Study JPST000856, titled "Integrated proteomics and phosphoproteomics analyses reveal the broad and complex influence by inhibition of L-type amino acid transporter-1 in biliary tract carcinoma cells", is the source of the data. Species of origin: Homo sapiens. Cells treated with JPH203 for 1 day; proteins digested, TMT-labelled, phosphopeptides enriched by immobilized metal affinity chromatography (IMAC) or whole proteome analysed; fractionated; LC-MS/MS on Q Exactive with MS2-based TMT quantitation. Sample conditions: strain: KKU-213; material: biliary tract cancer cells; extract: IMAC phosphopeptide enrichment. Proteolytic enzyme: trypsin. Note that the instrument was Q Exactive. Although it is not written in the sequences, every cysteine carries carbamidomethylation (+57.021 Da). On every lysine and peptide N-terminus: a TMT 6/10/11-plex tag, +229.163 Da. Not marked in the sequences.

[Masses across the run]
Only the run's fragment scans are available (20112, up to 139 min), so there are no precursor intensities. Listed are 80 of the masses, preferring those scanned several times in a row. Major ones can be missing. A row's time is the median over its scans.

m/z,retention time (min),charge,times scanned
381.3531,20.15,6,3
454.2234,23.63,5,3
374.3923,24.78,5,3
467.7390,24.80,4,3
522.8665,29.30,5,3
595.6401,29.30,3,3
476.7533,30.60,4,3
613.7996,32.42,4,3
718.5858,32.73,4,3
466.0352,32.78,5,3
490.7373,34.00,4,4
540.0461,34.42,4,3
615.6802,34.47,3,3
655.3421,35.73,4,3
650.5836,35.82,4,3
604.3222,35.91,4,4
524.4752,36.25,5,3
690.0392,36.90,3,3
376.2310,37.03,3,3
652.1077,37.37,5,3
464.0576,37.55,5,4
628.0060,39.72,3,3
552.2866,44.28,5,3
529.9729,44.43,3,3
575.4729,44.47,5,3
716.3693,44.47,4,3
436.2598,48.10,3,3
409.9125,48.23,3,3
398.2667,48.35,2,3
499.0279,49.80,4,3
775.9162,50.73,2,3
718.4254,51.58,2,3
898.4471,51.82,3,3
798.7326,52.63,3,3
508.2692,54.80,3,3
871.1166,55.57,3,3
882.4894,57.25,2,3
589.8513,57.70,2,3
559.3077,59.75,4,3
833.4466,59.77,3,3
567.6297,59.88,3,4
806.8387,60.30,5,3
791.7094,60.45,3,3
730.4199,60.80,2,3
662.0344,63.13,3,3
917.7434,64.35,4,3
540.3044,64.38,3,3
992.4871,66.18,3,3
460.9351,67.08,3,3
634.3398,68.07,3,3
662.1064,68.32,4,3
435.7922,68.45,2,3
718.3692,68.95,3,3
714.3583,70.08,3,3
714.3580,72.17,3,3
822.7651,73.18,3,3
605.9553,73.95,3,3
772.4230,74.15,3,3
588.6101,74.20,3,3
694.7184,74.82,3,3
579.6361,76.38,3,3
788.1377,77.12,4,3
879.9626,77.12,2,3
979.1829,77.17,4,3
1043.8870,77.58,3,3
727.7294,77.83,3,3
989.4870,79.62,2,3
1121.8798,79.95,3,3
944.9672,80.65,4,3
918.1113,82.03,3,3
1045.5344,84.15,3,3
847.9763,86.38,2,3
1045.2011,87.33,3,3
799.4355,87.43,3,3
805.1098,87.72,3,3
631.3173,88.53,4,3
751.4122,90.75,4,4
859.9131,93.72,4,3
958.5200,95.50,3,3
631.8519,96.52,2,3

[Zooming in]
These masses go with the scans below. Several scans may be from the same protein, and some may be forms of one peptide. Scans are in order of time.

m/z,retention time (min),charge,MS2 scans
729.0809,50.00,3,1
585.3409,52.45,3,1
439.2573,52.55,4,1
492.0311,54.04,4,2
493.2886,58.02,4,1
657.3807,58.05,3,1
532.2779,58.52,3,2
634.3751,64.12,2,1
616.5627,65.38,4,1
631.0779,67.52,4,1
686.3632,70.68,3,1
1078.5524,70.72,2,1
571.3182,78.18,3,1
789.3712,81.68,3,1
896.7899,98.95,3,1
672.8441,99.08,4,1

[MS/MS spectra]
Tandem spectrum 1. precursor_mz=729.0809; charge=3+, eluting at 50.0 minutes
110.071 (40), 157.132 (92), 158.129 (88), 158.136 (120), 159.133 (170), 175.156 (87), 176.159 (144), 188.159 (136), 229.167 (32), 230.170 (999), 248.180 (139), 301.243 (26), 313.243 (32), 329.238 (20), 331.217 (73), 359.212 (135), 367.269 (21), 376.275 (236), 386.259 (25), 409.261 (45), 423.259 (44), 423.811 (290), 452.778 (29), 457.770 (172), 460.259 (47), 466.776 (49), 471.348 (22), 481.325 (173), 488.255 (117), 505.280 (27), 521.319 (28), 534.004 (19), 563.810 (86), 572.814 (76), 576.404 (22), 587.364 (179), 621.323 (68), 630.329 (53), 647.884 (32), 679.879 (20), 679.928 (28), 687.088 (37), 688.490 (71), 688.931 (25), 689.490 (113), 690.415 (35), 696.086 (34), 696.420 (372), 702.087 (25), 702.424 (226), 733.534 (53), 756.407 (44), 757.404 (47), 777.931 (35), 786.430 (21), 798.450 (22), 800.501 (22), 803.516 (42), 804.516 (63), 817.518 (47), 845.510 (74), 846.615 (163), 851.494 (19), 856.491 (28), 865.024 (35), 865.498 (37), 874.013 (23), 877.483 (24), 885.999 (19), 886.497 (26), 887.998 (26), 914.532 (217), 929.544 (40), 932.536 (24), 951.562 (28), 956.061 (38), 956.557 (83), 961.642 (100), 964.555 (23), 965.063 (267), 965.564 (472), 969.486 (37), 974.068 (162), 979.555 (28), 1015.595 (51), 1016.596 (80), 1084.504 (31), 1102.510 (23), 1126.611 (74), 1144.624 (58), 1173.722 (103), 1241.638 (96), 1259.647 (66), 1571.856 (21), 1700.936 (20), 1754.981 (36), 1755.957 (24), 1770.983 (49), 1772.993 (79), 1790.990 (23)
Top hit: EEKS(ph)PDDLKK
How sure: firm, 99%
Next best: -
Source protein: M-phase phosphoprotein 8 (MPHOSPH8, Q99549)
Peaks accounted for: cleaved tag at 230.170 | precursor-H3PO4^3 at 696.420 | y3^2 at 423.811 | y1 at 376.275 | b4-H3PO4 at 914.532 | y6^2 at 587.364 | y4^2 at 481.325 | b4-H3PO4^2 at 457.770 | y3 at 846.615 | b1 at 359.212 | b2 at 488.255 | y6 at 1173.722 | y4 at 961.642 | b7-H3PO4 at 1241.638 | b6-H3PO4^2 at 563.810 | b6-H3PO4 at 1126.611 | b3 at 845.510 | a1 at 331.217 | b7-H3PO4^2 at 621.323 | y2 at 733.534 | a2 at 460.259 | a3 at 817.518 | b3^2 at 423.259 | y9-H3PO4^2 at 865.024 | b9-H3PO4^2 at 856.491 | internal PDDLK at 798.450 | y8-H3PO4^2 at 800.501 | y2^2 at 367.269

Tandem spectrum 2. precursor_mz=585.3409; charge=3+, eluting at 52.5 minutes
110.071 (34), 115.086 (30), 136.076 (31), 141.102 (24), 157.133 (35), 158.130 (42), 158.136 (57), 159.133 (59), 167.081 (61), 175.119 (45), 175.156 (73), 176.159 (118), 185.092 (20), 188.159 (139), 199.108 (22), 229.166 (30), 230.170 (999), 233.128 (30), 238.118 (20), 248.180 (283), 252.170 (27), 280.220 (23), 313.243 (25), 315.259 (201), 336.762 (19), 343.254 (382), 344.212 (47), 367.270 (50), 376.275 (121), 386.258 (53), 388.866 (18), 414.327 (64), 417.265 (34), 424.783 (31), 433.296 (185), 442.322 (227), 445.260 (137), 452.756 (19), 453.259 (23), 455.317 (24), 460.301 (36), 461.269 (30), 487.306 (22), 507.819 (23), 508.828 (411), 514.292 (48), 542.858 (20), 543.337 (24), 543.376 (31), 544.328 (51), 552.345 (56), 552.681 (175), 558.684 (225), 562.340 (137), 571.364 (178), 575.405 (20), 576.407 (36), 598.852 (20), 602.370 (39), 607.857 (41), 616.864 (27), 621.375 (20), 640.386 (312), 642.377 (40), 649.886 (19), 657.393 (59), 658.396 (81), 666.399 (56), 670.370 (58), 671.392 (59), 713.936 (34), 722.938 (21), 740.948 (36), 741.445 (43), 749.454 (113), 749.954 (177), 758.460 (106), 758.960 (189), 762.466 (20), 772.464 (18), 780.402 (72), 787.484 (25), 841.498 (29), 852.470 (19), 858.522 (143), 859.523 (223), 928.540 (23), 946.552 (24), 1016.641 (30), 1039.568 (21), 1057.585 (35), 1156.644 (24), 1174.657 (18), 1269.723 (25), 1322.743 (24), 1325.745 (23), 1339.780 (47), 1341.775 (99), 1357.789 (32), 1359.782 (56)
Top hit: LVES(ph)PKEGK
How sure: firm, 99%
Next best: -
Source protein: Cyclin-L2 (CCNL2, Q96S94)
Peaks accounted for: cleaved tag at 230.170 | y5^2 at 508.828 | b1 at 343.254 | b4-H3PO4 at 640.386 | b2 at 442.322 | a1 at 315.259 | y2 at 433.296 | b3 at 571.364 | precursor-H3PO4^3 at 552.681 | y3 at 562.340 | y1 at 376.275 | a2 at 414.327 | y8-H3PO4^2 at 657.393 | y3-H2O at 544.328 | y7-H3PO4^2 at 607.857 | y4^2 at 460.301 | y5 at 1016.641 | y6-H3PO4^2 at 543.337 | b6-H2O at 1174.657

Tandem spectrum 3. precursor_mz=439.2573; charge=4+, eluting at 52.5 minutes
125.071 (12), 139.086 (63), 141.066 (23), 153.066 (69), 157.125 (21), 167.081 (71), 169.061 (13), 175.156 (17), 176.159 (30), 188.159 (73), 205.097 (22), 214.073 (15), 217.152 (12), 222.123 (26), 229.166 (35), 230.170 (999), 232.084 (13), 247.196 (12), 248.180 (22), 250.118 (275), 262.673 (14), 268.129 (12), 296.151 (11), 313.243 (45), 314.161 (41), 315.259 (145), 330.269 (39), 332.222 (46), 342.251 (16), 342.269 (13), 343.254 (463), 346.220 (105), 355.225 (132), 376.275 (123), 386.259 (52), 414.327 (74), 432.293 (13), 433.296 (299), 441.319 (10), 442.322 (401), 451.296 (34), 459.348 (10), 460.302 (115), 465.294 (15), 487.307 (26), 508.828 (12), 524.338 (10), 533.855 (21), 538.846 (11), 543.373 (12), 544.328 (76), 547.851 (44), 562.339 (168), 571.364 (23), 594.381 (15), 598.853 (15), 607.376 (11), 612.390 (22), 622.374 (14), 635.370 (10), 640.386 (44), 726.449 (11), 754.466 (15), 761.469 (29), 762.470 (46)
Same neutral mass as scan 2, in a different charge state and at about the same time. Shared peaks include scan 2's b1, b2, b3, y1, y2, y3, y4^2 and y5^2.
Top hit: LVES(ph)PKEGK
How sure: firm, 99%
Next best: -
Source protein: Cyclin-L2 (CCNL2, Q96S94)
Peaks accounted for: cleaved tag at 230.170 | b1 at 343.254 | b2 at 442.322 | y2 at 433.296 | y3 at 562.339 | a1 at 315.259 | y1 at 376.275 | y4^2 at 460.302 | y3-H2O at 544.328 | a2 at 414.327 | b4-H3PO4 at 640.386 | b6-H3PO4^2 at 547.851 | y4-H2O^2 at 451.296 | internal KE at 487.307 | b3 at 571.364 | y2^2 at 217.152 | a3 at 543.373 | y5^2 at 508.828

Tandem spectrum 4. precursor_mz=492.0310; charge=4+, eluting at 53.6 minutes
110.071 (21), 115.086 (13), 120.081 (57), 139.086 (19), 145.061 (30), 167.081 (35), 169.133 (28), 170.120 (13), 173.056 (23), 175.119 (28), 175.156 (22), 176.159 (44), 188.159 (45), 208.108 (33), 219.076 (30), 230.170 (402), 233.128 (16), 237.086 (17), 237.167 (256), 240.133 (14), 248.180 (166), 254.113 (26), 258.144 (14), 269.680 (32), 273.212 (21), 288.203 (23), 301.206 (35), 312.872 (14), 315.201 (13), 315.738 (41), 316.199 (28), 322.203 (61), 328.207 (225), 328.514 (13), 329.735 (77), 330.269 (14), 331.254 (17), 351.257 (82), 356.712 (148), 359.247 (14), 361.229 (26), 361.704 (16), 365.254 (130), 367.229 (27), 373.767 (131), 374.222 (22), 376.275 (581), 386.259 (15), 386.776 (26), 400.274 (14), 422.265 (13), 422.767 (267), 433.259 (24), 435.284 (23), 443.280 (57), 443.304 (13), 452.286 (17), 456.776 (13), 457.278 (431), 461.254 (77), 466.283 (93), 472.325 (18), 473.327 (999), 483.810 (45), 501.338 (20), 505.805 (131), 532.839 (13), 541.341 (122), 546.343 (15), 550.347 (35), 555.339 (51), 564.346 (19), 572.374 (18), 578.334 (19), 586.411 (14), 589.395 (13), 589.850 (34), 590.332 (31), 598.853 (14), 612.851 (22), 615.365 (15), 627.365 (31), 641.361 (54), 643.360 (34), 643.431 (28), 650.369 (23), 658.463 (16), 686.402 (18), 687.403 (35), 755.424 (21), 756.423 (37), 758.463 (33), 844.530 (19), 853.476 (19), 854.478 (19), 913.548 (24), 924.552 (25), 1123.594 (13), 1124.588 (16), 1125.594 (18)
Top hit: AKADS(ph)PVN(deam)GLPK
How sure: good, 90%
Next best: -
Source protein: Cyclin-L2 (CCNL2, Q96S94)
Peaks accounted for: y2 at 473.327 | y1 at 376.275 | b5-H3PO4^2 at 457.278 | cleaved tag at 230.170 | b4^2 at 422.767 | y2^2 at 237.167 | b6-H3PO4^2 at 505.805 | b3^2 at 365.254 | b2^2 at 329.735 | b9-H3PO4^2 at 641.361 | b7-H3PO4^2 at 555.339 | b1 at 301.206 | y5 at 758.463 | internal N(deam)G-CO at 145.061 | y4 at 643.431 | b5-H3PO4 at 913.548 | internal N(deam)G at 173.056 | b8-H3PO4^2 at 612.851 | a1 at 273.212 | b4 at 844.530 | b2 at 658.463 | y1-NH3 at 359.247 | y3 at 586.411

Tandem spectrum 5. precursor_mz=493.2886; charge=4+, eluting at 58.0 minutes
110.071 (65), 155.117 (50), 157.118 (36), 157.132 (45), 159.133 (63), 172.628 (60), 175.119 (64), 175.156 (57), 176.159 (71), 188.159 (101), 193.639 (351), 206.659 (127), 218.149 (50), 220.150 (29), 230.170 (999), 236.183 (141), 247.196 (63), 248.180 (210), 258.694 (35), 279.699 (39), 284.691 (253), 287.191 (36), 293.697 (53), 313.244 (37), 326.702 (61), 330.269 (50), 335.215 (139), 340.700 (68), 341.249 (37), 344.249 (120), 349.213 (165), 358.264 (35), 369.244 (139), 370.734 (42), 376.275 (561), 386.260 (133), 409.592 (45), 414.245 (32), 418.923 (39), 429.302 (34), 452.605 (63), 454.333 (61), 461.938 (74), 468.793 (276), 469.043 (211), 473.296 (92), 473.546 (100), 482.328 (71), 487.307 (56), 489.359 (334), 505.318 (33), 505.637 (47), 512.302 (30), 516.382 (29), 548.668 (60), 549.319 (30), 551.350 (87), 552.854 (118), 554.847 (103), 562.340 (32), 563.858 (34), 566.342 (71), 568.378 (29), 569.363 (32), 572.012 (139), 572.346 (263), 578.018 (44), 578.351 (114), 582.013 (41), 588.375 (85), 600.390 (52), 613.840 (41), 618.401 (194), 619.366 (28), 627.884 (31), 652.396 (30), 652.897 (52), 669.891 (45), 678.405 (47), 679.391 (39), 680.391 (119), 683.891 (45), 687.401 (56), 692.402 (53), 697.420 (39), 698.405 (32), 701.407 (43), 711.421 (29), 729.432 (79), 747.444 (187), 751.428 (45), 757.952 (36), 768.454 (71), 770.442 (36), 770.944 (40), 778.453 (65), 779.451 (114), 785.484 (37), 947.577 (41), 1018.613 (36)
Top hit: RIS(ph)EAKEELK
How sure: firm, 99%
Next best: -
Source protein: M-phase phosphoprotein 8 (MPHOSPH8, Q99549)
Peaks accounted for: cleaved tag at 230.170 | y1 at 376.275 | b1^2 at 193.639 | y2 at 489.359 | precursor-H3PO4^4 at 468.793 | b3-H3PO4^2 at 284.691 | precursor-H3PO4^4 13C at 469.043 | y3 at 618.401 | y4 at 747.444 | b4-H3PO4^2 at 349.213 | y5^2 at 552.854 | y6^2 at 588.375 | y4-H2O at 729.432 | b2-NH3 at 482.328 | b5-H3PO4 at 768.454 | y8-H3PO4^2 at 687.401 | b8-H3PO4^2 at 692.402 | y7^2 at 652.897 | y3-H2O at 600.390 | b4-H3PO4 at 697.420 | y1-H2O at 358.264 | b7-H3PO4^2 at 627.884 | b3-H3PO4 at 568.378

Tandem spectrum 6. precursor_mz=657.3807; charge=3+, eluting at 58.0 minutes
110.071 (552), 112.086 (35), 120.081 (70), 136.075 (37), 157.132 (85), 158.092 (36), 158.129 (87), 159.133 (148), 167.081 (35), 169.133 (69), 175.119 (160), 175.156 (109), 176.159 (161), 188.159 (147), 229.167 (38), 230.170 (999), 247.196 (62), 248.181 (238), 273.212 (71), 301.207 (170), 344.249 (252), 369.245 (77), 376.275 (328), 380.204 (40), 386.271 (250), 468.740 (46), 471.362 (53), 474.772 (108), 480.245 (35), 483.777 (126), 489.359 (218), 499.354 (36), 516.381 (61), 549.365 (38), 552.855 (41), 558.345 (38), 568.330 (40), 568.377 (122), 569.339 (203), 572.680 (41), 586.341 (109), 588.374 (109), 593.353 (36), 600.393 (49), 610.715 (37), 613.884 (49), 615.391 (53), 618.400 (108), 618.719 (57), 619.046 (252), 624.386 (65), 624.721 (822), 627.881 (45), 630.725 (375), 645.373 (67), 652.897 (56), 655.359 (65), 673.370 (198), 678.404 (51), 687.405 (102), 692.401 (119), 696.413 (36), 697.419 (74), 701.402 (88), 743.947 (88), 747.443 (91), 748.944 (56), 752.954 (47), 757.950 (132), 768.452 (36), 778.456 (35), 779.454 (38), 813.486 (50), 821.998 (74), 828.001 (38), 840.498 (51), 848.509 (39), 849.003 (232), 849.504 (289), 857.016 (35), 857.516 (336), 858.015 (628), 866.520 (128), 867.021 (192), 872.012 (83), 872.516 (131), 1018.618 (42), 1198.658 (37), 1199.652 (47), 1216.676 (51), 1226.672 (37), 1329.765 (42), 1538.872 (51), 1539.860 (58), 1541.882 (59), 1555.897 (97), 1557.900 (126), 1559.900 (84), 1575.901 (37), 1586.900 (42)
The same neutral mass as scan 5, at another charge and at about the same time. Recurring here: scan 5's y1, y2, y3, y4, y5^2, y6^2 and y7^2.
Top hit: RIS(ph)EAKEELK
How sure: firm, 99%
Next best: -
Source protein: M-phase phosphoprotein 8 (MPHOSPH8, Q99549)
Peaks accounted for: cleaved tag at 230.170 | precursor-H3PO4^3 at 624.721 | y1 at 376.275 | b1 at 386.271 | y2 at 489.359 | b3-H3PO4 at 568.377 | b8-H3PO4^2 at 692.401 | y6^2 at 588.374 | y3 at 618.400 | y8-H3PO4^2 at 687.405 | y4 at 747.443 | y9-H3PO4^2 at 743.947 | b4-H3PO4 at 697.419 | b9-H3PO4^2 at 748.944 | y7^2 at 652.897 | a2 at 471.362 | y3-H2O at 600.393 | b7-H3PO4^2 at 627.881 | y5^2 at 552.855 | internal EAK at 558.345 | b5-H3PO4 at 768.452 | b2 at 499.354 | imm(R-NH3) at 112.086

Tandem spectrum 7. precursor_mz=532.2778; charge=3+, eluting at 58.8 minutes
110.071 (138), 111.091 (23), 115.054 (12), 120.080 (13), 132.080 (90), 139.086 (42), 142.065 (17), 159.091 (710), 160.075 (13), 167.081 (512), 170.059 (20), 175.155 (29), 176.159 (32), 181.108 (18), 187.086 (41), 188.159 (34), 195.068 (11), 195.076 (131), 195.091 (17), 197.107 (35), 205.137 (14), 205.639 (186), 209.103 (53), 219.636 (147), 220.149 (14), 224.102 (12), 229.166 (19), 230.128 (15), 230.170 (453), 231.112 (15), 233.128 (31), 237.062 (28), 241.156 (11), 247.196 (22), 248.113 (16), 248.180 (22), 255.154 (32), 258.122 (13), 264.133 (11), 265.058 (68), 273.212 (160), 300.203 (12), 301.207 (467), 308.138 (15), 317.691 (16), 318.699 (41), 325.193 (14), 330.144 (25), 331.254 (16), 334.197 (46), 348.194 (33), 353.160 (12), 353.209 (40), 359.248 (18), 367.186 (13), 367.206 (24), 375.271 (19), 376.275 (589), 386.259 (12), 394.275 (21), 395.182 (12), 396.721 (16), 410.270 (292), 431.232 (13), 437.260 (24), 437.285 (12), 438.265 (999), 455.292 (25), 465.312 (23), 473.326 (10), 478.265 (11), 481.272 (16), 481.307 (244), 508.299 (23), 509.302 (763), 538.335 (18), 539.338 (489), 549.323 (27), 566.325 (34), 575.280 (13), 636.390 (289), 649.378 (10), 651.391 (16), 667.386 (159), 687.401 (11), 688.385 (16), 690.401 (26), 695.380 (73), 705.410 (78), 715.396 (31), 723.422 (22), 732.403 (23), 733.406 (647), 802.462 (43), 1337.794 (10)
Top hit: AHAWPS(ph)PYK
How sure: firm, 99%
Next best: -
Source protein: Retinoic acid-induced protein 3 (GPRC5A, Q8NFJ5)
Peaks accounted for: b2 at 438.265 | b3 at 509.302 | imm(W) at 159.091 | y1 at 376.275 | y2 at 539.338 | b1 at 301.207 | cleaved tag at 230.170 | a2 at 410.270 | y3 at 636.390 | a3 at 481.307 | a1 at 273.212 | a4 at 667.386 | b2^2 at 219.636 | imm(H) at 110.071 | y4-H3PO4 at 705.410 | b4 at 695.380 | internal PS(ph) at 265.058 | internal HA at 209.103 | y5-H3PO4 at 802.462 | y3^2 at 318.699 | y4-H3PO4^2 at 353.209 | b4^2 at 348.194 | b3^2 at 255.154 | internal PS(ph)-CO at 237.062 | y1-NH3 at 359.248 | internal HA-CO at 181.108 | b5^2 at 396.721 | internal AW-CO at 230.128 | b6-H3PO4^2 at 431.232 | internal AW at 258.122 | internal HAW at 395.182

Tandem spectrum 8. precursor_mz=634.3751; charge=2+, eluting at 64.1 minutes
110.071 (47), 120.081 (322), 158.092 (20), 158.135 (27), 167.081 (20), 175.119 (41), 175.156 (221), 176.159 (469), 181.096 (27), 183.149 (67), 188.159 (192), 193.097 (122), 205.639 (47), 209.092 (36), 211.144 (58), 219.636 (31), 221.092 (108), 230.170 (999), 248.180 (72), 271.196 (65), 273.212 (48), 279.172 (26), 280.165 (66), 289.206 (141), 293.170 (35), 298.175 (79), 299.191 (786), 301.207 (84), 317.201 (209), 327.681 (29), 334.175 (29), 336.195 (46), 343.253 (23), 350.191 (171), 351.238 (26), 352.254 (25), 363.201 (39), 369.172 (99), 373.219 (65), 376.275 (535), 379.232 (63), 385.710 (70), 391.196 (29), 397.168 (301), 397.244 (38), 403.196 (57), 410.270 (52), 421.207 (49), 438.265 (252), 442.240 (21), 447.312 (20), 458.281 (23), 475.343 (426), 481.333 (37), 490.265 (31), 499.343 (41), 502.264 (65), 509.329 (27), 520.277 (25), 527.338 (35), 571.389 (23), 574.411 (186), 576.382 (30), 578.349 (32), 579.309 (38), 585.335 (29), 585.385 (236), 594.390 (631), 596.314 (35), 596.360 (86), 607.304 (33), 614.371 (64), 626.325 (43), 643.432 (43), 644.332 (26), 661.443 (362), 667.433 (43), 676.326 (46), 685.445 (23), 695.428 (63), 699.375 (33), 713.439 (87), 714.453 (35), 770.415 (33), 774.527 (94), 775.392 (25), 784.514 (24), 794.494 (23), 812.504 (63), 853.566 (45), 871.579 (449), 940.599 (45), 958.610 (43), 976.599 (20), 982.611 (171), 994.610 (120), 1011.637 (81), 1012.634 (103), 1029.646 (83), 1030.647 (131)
Top hit: S(ph)PLSVVK
How sure: firm, 99%
Next best: -
Source protein: Lysine-specific demethylase 4B (KDM4B, O94953)
Peaks accounted for: cleaved tag at 230.170 | y1 at 376.275 | y6 at 871.579 | y2 at 475.343 | y4 at 661.443 | b1 at 397.168 | precursor-H3PO4^2 at 585.385 | y3 at 574.411 | a1 at 369.172 | y5 at 774.527 | b4-H3PO4 at 596.360 | internal PLS at 298.175 | internal PLS-H2O at 280.165 | b5-H3PO4 at 695.428 | b4-H2O at 676.326 | y6-H2O at 853.566 | y4-H2O at 643.432 | a3 at 579.309 | internal PLSV at 397.244 | b3 at 607.304 | b3-H3PO4 at 509.329 | b5-H2O at 775.392 | b6-H3PO4 at 794.494

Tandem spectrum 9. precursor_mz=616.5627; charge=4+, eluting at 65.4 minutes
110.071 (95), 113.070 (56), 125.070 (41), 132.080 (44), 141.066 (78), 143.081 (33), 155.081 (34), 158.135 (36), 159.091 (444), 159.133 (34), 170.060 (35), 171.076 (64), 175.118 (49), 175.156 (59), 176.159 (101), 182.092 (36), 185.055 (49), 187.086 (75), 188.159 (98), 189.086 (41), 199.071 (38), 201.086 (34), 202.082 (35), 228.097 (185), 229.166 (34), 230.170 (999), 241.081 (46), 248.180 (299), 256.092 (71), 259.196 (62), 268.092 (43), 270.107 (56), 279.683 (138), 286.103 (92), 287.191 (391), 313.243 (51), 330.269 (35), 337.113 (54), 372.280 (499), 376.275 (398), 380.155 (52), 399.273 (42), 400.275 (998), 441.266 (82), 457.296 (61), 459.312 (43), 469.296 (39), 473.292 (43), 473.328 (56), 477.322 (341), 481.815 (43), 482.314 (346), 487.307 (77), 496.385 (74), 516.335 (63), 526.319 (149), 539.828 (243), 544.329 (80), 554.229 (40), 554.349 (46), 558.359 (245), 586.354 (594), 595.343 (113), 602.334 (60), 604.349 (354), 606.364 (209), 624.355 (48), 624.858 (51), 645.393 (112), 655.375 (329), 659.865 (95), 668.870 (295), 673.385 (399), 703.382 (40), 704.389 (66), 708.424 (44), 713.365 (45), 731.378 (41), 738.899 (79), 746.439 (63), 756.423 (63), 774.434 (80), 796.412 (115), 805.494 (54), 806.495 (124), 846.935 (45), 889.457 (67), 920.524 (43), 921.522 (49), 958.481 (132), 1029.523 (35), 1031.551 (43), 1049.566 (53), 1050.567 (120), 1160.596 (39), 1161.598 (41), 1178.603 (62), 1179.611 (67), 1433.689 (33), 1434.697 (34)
Top hit: GLWSTDS(ph)AEEDKETK
How sure: firm, 99%
Next best: -
Source protein: M-phase phosphoprotein 8 (MPHOSPH8, Q99549)
Peaks accounted for: cleaved tag at 230.170 | b2 at 400.275 | b3 at 586.354 | a2 at 372.280 | imm(W) at 159.091 | b4 at 673.385 | y1 at 376.275 | b1 at 287.191 | y6^2 at 604.349 | y4^2 at 482.314 | y2 at 477.322 | b4-H2O at 655.375 | y7^2 at 668.870 | a3 at 558.359 | y5^2 at 539.828 | y3 at 606.364 | b7-H3PO4 at 958.481 | y10-H3PO4^2 at 796.412 | y6-H2O^2 at 595.343 | a4 at 645.393 | y7-H2O^2 at 659.865 | b5 at 774.434 | y9-H3PO4^2 at 738.899 | internal KE at 487.307 | b6 at 889.457 | y8^2 at 704.389 | internal ST-H2O at 171.076 | a5 at 746.439 | b5-H2O at 756.423 | a1 at 259.196 | internal EDK at 602.334 | y11-H3PO4^2 at 846.935 | internal DK at 473.292 | y2-H2O at 459.312 | internal ST at 189.086 | internal EEDK at 731.378 | internal DKET at 703.382 | internal KE-H2O at 469.296 | b8-H3PO4 at 1029.523 | internal AE at 201.086

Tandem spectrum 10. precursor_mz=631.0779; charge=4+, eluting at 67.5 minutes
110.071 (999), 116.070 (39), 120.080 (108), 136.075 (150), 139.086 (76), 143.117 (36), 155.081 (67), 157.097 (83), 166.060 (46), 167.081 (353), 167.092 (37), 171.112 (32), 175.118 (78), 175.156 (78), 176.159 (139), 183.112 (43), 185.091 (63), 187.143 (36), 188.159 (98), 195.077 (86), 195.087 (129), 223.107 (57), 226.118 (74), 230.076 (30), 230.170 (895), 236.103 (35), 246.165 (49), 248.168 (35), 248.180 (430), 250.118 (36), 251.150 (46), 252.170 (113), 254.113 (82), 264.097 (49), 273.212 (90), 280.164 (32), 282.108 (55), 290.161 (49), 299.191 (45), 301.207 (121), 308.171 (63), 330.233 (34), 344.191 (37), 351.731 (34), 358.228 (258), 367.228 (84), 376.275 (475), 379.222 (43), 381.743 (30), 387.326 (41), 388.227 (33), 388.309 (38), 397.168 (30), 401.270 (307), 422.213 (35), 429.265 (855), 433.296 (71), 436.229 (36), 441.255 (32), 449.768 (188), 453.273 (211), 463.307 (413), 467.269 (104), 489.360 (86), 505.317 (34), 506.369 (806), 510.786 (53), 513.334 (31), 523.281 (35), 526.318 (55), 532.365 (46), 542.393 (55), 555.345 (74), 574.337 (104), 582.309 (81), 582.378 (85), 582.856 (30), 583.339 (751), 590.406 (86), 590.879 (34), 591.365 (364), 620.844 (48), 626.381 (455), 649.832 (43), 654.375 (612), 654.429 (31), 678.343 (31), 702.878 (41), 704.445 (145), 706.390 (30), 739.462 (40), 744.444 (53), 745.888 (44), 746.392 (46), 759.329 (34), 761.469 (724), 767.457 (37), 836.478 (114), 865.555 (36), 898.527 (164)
Top hit: AGAPGALS(ph)PSYDGGLHGLQSK
How sure: firm, 98%
Next best: -
Source protein: Isoform E47 of Transcription factor E2-alpha (TCF3, P15923-2) (or a close relative)
Peaks accounted for: imm(H) at 110.071 | cleaved tag at 230.170 | b3 at 429.265 | b5 at 583.339 | y5 at 761.469 | b6 at 654.375 | y1 at 376.275 | a6 at 626.381 | y2 at 463.307 | y3 at 591.365 | internal PS-H2O at 167.081 | a3 at 401.270 | b2 at 358.228 | y6^2 at 449.768 | y6 at 898.527 | imm(Y) at 136.075 | y4 at 704.445 | internal HG at 195.087 | b1 at 301.207 | b8-H3PO4 at 836.478 | y3-NH3 at 574.337 | a1 at 273.212 | internal PS-CO at 157.097 | a5 at 555.345 | internal GAP at 226.118 | internal PG at 155.081 | internal PS at 185.091 | internal GLH at 308.171 | b4 at 526.318 | y5-NH3 at 744.444 | y10^2 at 620.844 | internal LH at 251.150 | y12^2 13C at 746.392 | y12^2 at 745.888 | a7 at 739.462 | internal HG-CO at 167.092 | b7 at 767.457 | internal HGLQ at 436.229 | internal GL-CO at 143.117 | a2 at 330.233 | internal GL at 171.112 | y6-NH3^2 at 441.255 | internal DGG at 230.076

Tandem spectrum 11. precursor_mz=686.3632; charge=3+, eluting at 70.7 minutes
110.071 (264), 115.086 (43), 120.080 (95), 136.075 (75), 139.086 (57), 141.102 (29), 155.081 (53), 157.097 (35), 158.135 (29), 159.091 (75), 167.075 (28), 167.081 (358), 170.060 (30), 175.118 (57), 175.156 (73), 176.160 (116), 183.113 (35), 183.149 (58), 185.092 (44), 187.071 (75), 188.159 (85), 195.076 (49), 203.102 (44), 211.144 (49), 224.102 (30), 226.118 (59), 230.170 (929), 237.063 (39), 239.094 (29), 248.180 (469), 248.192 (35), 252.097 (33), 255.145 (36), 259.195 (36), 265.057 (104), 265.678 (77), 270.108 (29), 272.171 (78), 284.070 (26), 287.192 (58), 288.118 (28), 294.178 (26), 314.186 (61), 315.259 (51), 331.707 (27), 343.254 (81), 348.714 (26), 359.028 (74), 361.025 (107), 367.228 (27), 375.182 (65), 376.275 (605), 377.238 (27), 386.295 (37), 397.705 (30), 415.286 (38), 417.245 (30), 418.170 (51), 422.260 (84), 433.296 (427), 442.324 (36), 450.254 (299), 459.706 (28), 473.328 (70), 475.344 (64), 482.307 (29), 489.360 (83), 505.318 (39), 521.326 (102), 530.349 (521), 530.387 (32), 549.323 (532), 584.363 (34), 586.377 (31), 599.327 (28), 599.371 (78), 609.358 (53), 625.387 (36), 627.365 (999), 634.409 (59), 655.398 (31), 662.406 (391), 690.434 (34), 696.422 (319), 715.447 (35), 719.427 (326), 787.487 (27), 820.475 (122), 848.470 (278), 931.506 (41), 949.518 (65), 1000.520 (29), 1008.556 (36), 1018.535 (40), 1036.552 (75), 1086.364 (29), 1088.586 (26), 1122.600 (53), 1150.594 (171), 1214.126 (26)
Top hit: GYVLGETSNLPS(ph)PGK
How sure: firm, 99%
Next best: -
Source protein: DNA-dependent metalloprotease SPRTN (SPRTN, Q9H040)
Peaks accounted for: cleaved tag at 230.170 | y1 at 376.275 | b3 at 549.323 | y3 at 530.349 | y2 at 433.296 | b4 at 662.406 | b5 at 719.427 | y5-H3PO4 at 696.422 | b2 at 450.254 | b6 at 848.470 | b9 at 1150.594 | a6 at 820.475 | internal PS(ph) at 265.057 | a3 at 521.326 | a2 at 422.260 | y4-H3PO4 at 599.371 | y3^2 at 265.678 | internal GE at 187.071 | imm(Y) at 136.075 | b8 at 1036.552 | b7 at 949.518 | a4 at 634.409 | internal LP-CO at 183.149 | b1 at 287.192 | a9 at 1122.600 | internal PG at 155.081 | internal LP at 211.144 | b7-H2O at 931.506 | b8-H2O at 1018.535 | internal PS(ph)-CO at 237.063 | y2-H2O at 415.286 | a8 at 1008.556 | a1 at 259.195 | y5^2 at 397.705 | internal GET-H2O at 270.108 | internal GET at 288.118 | y5-H3PO4^2 at 348.714

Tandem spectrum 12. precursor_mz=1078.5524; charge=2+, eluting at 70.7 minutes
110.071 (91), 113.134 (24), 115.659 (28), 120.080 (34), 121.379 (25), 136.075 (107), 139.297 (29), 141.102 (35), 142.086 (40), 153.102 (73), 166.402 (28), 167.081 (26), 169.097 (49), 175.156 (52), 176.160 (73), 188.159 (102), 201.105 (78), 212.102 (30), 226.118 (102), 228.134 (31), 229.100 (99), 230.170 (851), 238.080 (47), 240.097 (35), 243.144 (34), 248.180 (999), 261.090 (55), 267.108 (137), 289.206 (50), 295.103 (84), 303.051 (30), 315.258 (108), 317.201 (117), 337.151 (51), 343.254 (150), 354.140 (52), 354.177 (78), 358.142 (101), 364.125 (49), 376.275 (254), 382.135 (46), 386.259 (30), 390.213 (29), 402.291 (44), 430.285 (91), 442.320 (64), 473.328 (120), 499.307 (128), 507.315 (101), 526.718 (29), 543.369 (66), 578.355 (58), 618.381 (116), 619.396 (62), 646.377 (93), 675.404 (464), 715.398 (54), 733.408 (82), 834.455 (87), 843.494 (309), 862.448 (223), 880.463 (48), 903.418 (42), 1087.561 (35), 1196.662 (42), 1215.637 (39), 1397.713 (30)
Top hit: SLS(ph)FSEPQQPAPAMK
How sure: fair, 80%
Next best: SLSFS(ph)EPQQPAPAMK - speculative, 20%
Source protein: Zinc finger protein 395 (ZNF395, Q9H8N7)
Fragments explained for the first candidate: cleaved tag at 230.170 | y4 at 675.404 | y6 at 843.494 | y1 at 376.275 | b6-H3PO4 at 862.448 | b3-H3PO4 at 499.307 | b1 at 317.201 | y2 at 507.315 | b4-H3PO4 at 646.377 | b2 at 430.285 | b5-H3PO4 at 733.408 | internal PQQ at 354.177 | y3 at 578.355 | a1 at 289.206 | a2 at 402.291 | y9 at 1196.662 | b8-H3PO4 at 1087.561 | imm(F) at 120.080

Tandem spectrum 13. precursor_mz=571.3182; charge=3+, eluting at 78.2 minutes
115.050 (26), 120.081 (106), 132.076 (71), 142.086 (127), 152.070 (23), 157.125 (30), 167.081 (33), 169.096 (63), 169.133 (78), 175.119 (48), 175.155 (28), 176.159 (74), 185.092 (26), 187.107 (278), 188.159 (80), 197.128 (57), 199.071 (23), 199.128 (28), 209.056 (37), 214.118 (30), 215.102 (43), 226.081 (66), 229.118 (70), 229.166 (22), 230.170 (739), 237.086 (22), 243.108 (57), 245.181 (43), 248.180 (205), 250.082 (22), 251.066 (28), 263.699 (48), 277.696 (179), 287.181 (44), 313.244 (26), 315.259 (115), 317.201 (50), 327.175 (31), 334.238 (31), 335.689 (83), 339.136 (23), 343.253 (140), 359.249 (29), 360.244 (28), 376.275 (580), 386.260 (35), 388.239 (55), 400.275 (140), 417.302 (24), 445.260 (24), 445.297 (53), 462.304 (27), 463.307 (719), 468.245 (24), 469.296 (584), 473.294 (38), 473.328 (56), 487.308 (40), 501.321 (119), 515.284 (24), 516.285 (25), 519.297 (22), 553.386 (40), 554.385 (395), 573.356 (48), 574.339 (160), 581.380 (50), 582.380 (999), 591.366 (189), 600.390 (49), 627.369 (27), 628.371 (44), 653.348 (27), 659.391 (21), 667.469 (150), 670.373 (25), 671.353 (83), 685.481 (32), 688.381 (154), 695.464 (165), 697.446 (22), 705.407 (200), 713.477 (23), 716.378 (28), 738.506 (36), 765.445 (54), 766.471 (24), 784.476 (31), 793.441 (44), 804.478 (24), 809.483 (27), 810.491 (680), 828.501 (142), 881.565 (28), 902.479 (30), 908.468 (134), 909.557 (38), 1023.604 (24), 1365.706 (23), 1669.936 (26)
Top hit: IGS(ph)LIDVNQSK
How sure: firm, 99%
Next best: -
Source protein: Protein mago nashi homolog 2 (MAGOHB, Q96A72) (or a close relative)
Peaks accounted for: b4-H3PO4 at 582.380 | cleaved tag at 230.170 | y2 at 463.307 | b6-H3PO4 at 810.491 | b3-H3PO4 at 469.296 | y1 at 376.275 | internal DV-CO at 187.107 | y4 at 705.407 | y3 at 591.366 | b5-H3PO4 at 695.464 | y3-NH3 at 574.339 | y4-NH3 at 688.381 | b2 at 400.275 | b1 at 343.253 | b6 at 908.468 | a1 at 315.259 | internal ID at 229.118 | internal NQ at 243.108 | a5 at 765.445 | y2-H2O at 445.297 | y3-H2O at 573.356 | y3-H2O^2 at 287.181 | b5 at 793.441 | internal DV at 215.102 | b7-H3PO4 at 909.557 | y6-NH3 at 902.479 | internal VN at 214.118 | y1-NH3 at 359.249 | y5 at 804.478 | b8-H3PO4 at 1023.604

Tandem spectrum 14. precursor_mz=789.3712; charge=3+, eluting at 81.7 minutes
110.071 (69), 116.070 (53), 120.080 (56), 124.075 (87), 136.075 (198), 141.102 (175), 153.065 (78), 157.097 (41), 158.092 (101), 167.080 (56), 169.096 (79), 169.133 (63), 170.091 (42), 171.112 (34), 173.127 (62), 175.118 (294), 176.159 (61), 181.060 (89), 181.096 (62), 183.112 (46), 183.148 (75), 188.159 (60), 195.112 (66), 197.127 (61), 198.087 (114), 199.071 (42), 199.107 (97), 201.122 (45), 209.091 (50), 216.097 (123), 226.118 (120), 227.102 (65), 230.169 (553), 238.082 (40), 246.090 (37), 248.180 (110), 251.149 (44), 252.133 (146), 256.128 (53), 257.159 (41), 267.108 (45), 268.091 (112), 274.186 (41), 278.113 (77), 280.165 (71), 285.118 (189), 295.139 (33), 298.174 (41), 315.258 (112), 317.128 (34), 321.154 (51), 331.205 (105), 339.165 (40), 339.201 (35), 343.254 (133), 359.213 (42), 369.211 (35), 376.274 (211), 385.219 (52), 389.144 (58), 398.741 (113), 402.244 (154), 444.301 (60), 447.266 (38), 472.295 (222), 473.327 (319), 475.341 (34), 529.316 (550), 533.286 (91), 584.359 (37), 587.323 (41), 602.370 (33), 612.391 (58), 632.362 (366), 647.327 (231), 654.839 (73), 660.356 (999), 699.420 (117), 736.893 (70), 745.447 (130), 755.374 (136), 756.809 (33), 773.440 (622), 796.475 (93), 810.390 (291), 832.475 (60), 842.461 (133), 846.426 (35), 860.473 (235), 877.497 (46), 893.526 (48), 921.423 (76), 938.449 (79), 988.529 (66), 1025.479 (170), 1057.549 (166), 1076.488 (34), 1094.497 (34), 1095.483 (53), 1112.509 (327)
Top hit: LEGMLSQS(ph)VSSQYNMAGVR
How sure: firm, 99%
Next best: -
Source protein: Methylosome subunit pICln (CLNS1A, P54105)
Peaks accounted for: b4 at 660.356 | b5 at 773.440 | cleaved tag at 230.169 | b3 at 529.316 | a4 at 632.362 | y10 at 1112.509 | y1 at 175.118 | y7 at 810.390 | b6 at 860.473 | y6 at 647.327 | b2 at 472.295 | imm(Y) at 136.075 | y9 at 1025.479 | b8-H3PO4 at 1057.549 | y4 at 402.244 | b6-H2O at 842.461 | b1 at 343.254 | a5 at 745.447 | internal SQ at 216.097 | internal SQ-H2O at 198.087 | a1 at 315.258 | y3 at 331.205 | y1-NH3 at 158.092 | y5 at 533.286 | y8 at 938.449 | internal YN at 278.113 | y8-NH3 at 921.423 | b7 at 988.529 | internal LS-CO at 173.127 | a2 at 444.301 | a6 at 832.475 | y10-NH3 at 1095.483 | y4-NH3 at 385.219 | internal LS-H2O at 183.112 | internal LS at 201.122 | internal GV at 157.097 | y2-NH3 at 257.159 | y2 at 274.186 | internal NM at 246.090 | y10-H2O at 1094.497 | internal NMA at 317.128

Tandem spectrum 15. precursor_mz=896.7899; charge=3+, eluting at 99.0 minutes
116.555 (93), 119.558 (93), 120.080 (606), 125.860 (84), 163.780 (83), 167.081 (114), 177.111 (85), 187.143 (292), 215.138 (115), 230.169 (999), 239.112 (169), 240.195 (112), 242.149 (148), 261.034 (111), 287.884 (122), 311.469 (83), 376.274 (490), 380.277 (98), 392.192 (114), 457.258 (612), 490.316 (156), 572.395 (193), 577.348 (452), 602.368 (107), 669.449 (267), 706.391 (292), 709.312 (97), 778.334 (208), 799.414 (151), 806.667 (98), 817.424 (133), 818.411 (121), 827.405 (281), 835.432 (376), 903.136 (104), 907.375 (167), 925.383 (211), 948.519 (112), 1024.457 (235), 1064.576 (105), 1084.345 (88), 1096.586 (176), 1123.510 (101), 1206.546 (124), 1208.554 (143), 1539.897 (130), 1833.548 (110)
Top hit: TGS(ph)PGSEVVTLQQFLEESNK
How sure: good, 95%
Next best: -
Source protein: Girdin (CCDC88A, Q3V6T2)
Peaks accounted for: cleaved tag at 230.169 | b3-H3PO4 at 457.258 | imm(F) at 120.080 | y1 at 376.274 | y3 at 577.348 | y5 at 835.432 | internal TL-CO at 187.143 | y4 at 706.391 | b7-H3PO4 at 827.405 | b8 at 1024.457 | b7 at 925.383 | b6-H2O at 778.334 | b7-H2O at 907.375 | y2 at 490.316 | internal LQ at 242.149 | y5-H2O at 817.424 | b10-H2O at 1206.546 | y5-NH3 at 818.411 | internal TL at 215.138 | y6 at 948.519 | b9 at 1123.510 | b5 at 709.312

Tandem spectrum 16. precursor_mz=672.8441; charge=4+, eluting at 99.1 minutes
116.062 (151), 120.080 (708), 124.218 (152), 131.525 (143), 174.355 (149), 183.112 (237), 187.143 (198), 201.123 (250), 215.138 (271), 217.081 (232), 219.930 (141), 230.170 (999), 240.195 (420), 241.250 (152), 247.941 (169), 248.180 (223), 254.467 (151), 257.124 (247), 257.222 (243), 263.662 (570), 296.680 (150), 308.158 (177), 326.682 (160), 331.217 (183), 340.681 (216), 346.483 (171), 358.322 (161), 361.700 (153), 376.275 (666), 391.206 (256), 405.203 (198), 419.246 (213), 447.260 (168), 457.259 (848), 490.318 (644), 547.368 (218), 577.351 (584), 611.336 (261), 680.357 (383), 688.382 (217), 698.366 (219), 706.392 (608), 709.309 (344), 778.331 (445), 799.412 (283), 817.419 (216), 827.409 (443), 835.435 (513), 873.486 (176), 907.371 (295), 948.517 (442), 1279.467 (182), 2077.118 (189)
The same neutral mass as scan 15, in a different charge state and at about the same time. Recurring here: scan 15's b5, y1, y2, y3, y4, y5 and y6.
Top hit: TGS(ph)PGSEVVTLQQFLEESNK
How sure: firm, 99%
Next best: -
Source protein: Girdin (CCDC88A, Q3V6T2)
Peaks accounted for: cleaved tag at 230.170 | b3-H3PO4 at 457.259 | imm(F) at 120.080 | y1 at 376.275 | y2 at 490.318 | y4 at 706.392 | y3 at 577.351 | y5 at 835.435 | b6-H2O at 778.331 | b7-H3PO4 at 827.409 | y6 at 948.517 | b5 at 709.309 | b7-H2O at 907.371 | internal TL at 215.138 | b5-H3PO4 at 611.336 | internal VT at 201.123 | internal QQ at 257.124 | internal VT-H2O at 183.112 | internal SE at 217.081 | b6-H3PO4 at 698.366 | y4-H2O at 688.382 | y5-H2O at 817.419 | internal TL-CO at 187.143 | b1 at 331.217 | y13-H2O^2 at 873.486

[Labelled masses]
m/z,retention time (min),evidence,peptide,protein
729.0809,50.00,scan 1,EEKS(ph)PDDLKK,MPHOSPH8
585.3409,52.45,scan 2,LVES(ph)PKEGK,CCNL2
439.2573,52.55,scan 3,LVES(ph)PKEGK,CCNL2
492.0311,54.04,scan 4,AKADS(ph)PVN(deam)GLPK,CCNL2
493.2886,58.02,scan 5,RIS(ph)EAKEELK,MPHOSPH8
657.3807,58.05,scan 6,RIS(ph)EAKEELK,MPHOSPH8
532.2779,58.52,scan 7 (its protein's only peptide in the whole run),AHAWPS(ph)PYK,GPRC5A (rests on one peptide)
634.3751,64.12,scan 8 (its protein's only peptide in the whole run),S(ph)PLSVVK,KDM4B (rests on one peptide)
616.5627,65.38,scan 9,GLWSTDS(ph)AEEDKETK,MPHOSPH8
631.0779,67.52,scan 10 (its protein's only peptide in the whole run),AGAPGALS(ph)PSYDGGLHGLQSK,TCF3 (or a close relative) (rests on one peptide)
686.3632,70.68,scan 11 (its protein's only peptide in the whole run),GYVLGETSNLPS(ph)PGK,SPRTN (rests on one peptide)
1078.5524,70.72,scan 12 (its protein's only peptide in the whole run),SLS(ph)FSEPQQPAPAMK (site uncertain),ZNF395 (rests on one peptide)
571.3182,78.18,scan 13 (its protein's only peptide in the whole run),IGS(ph)LIDVNQSK,MAGOHB (or a close relative) (rests on one peptide)
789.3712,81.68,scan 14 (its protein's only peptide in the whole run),LEGMLSQS(ph)VSSQYNMAGVR,CLNS1A (rests on one peptide)
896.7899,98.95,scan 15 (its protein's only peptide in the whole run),TGS(ph)PGSEVVTLQQFLEESNK,CCDC88A (rests on one peptide)
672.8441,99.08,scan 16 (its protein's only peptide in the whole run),TGS(ph)PGSEVVTLQQFLEESNK,CCDC88A (rests on one peptide)

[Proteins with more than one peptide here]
- Scans 1, 5, 6 and 9: 3 peptides of M-phase phosphoprotein 8 (MPHOSPH8, Q99549). These scans cover residues 161-170, 202-211 and 397-411 of its 860 residues.
- Scans 2, 3 and 4: 2 peptides of Cyclin-L2 (CCNL2, Q96S94). These scans cover residues 335-343 and 365-376 of its 520 residues.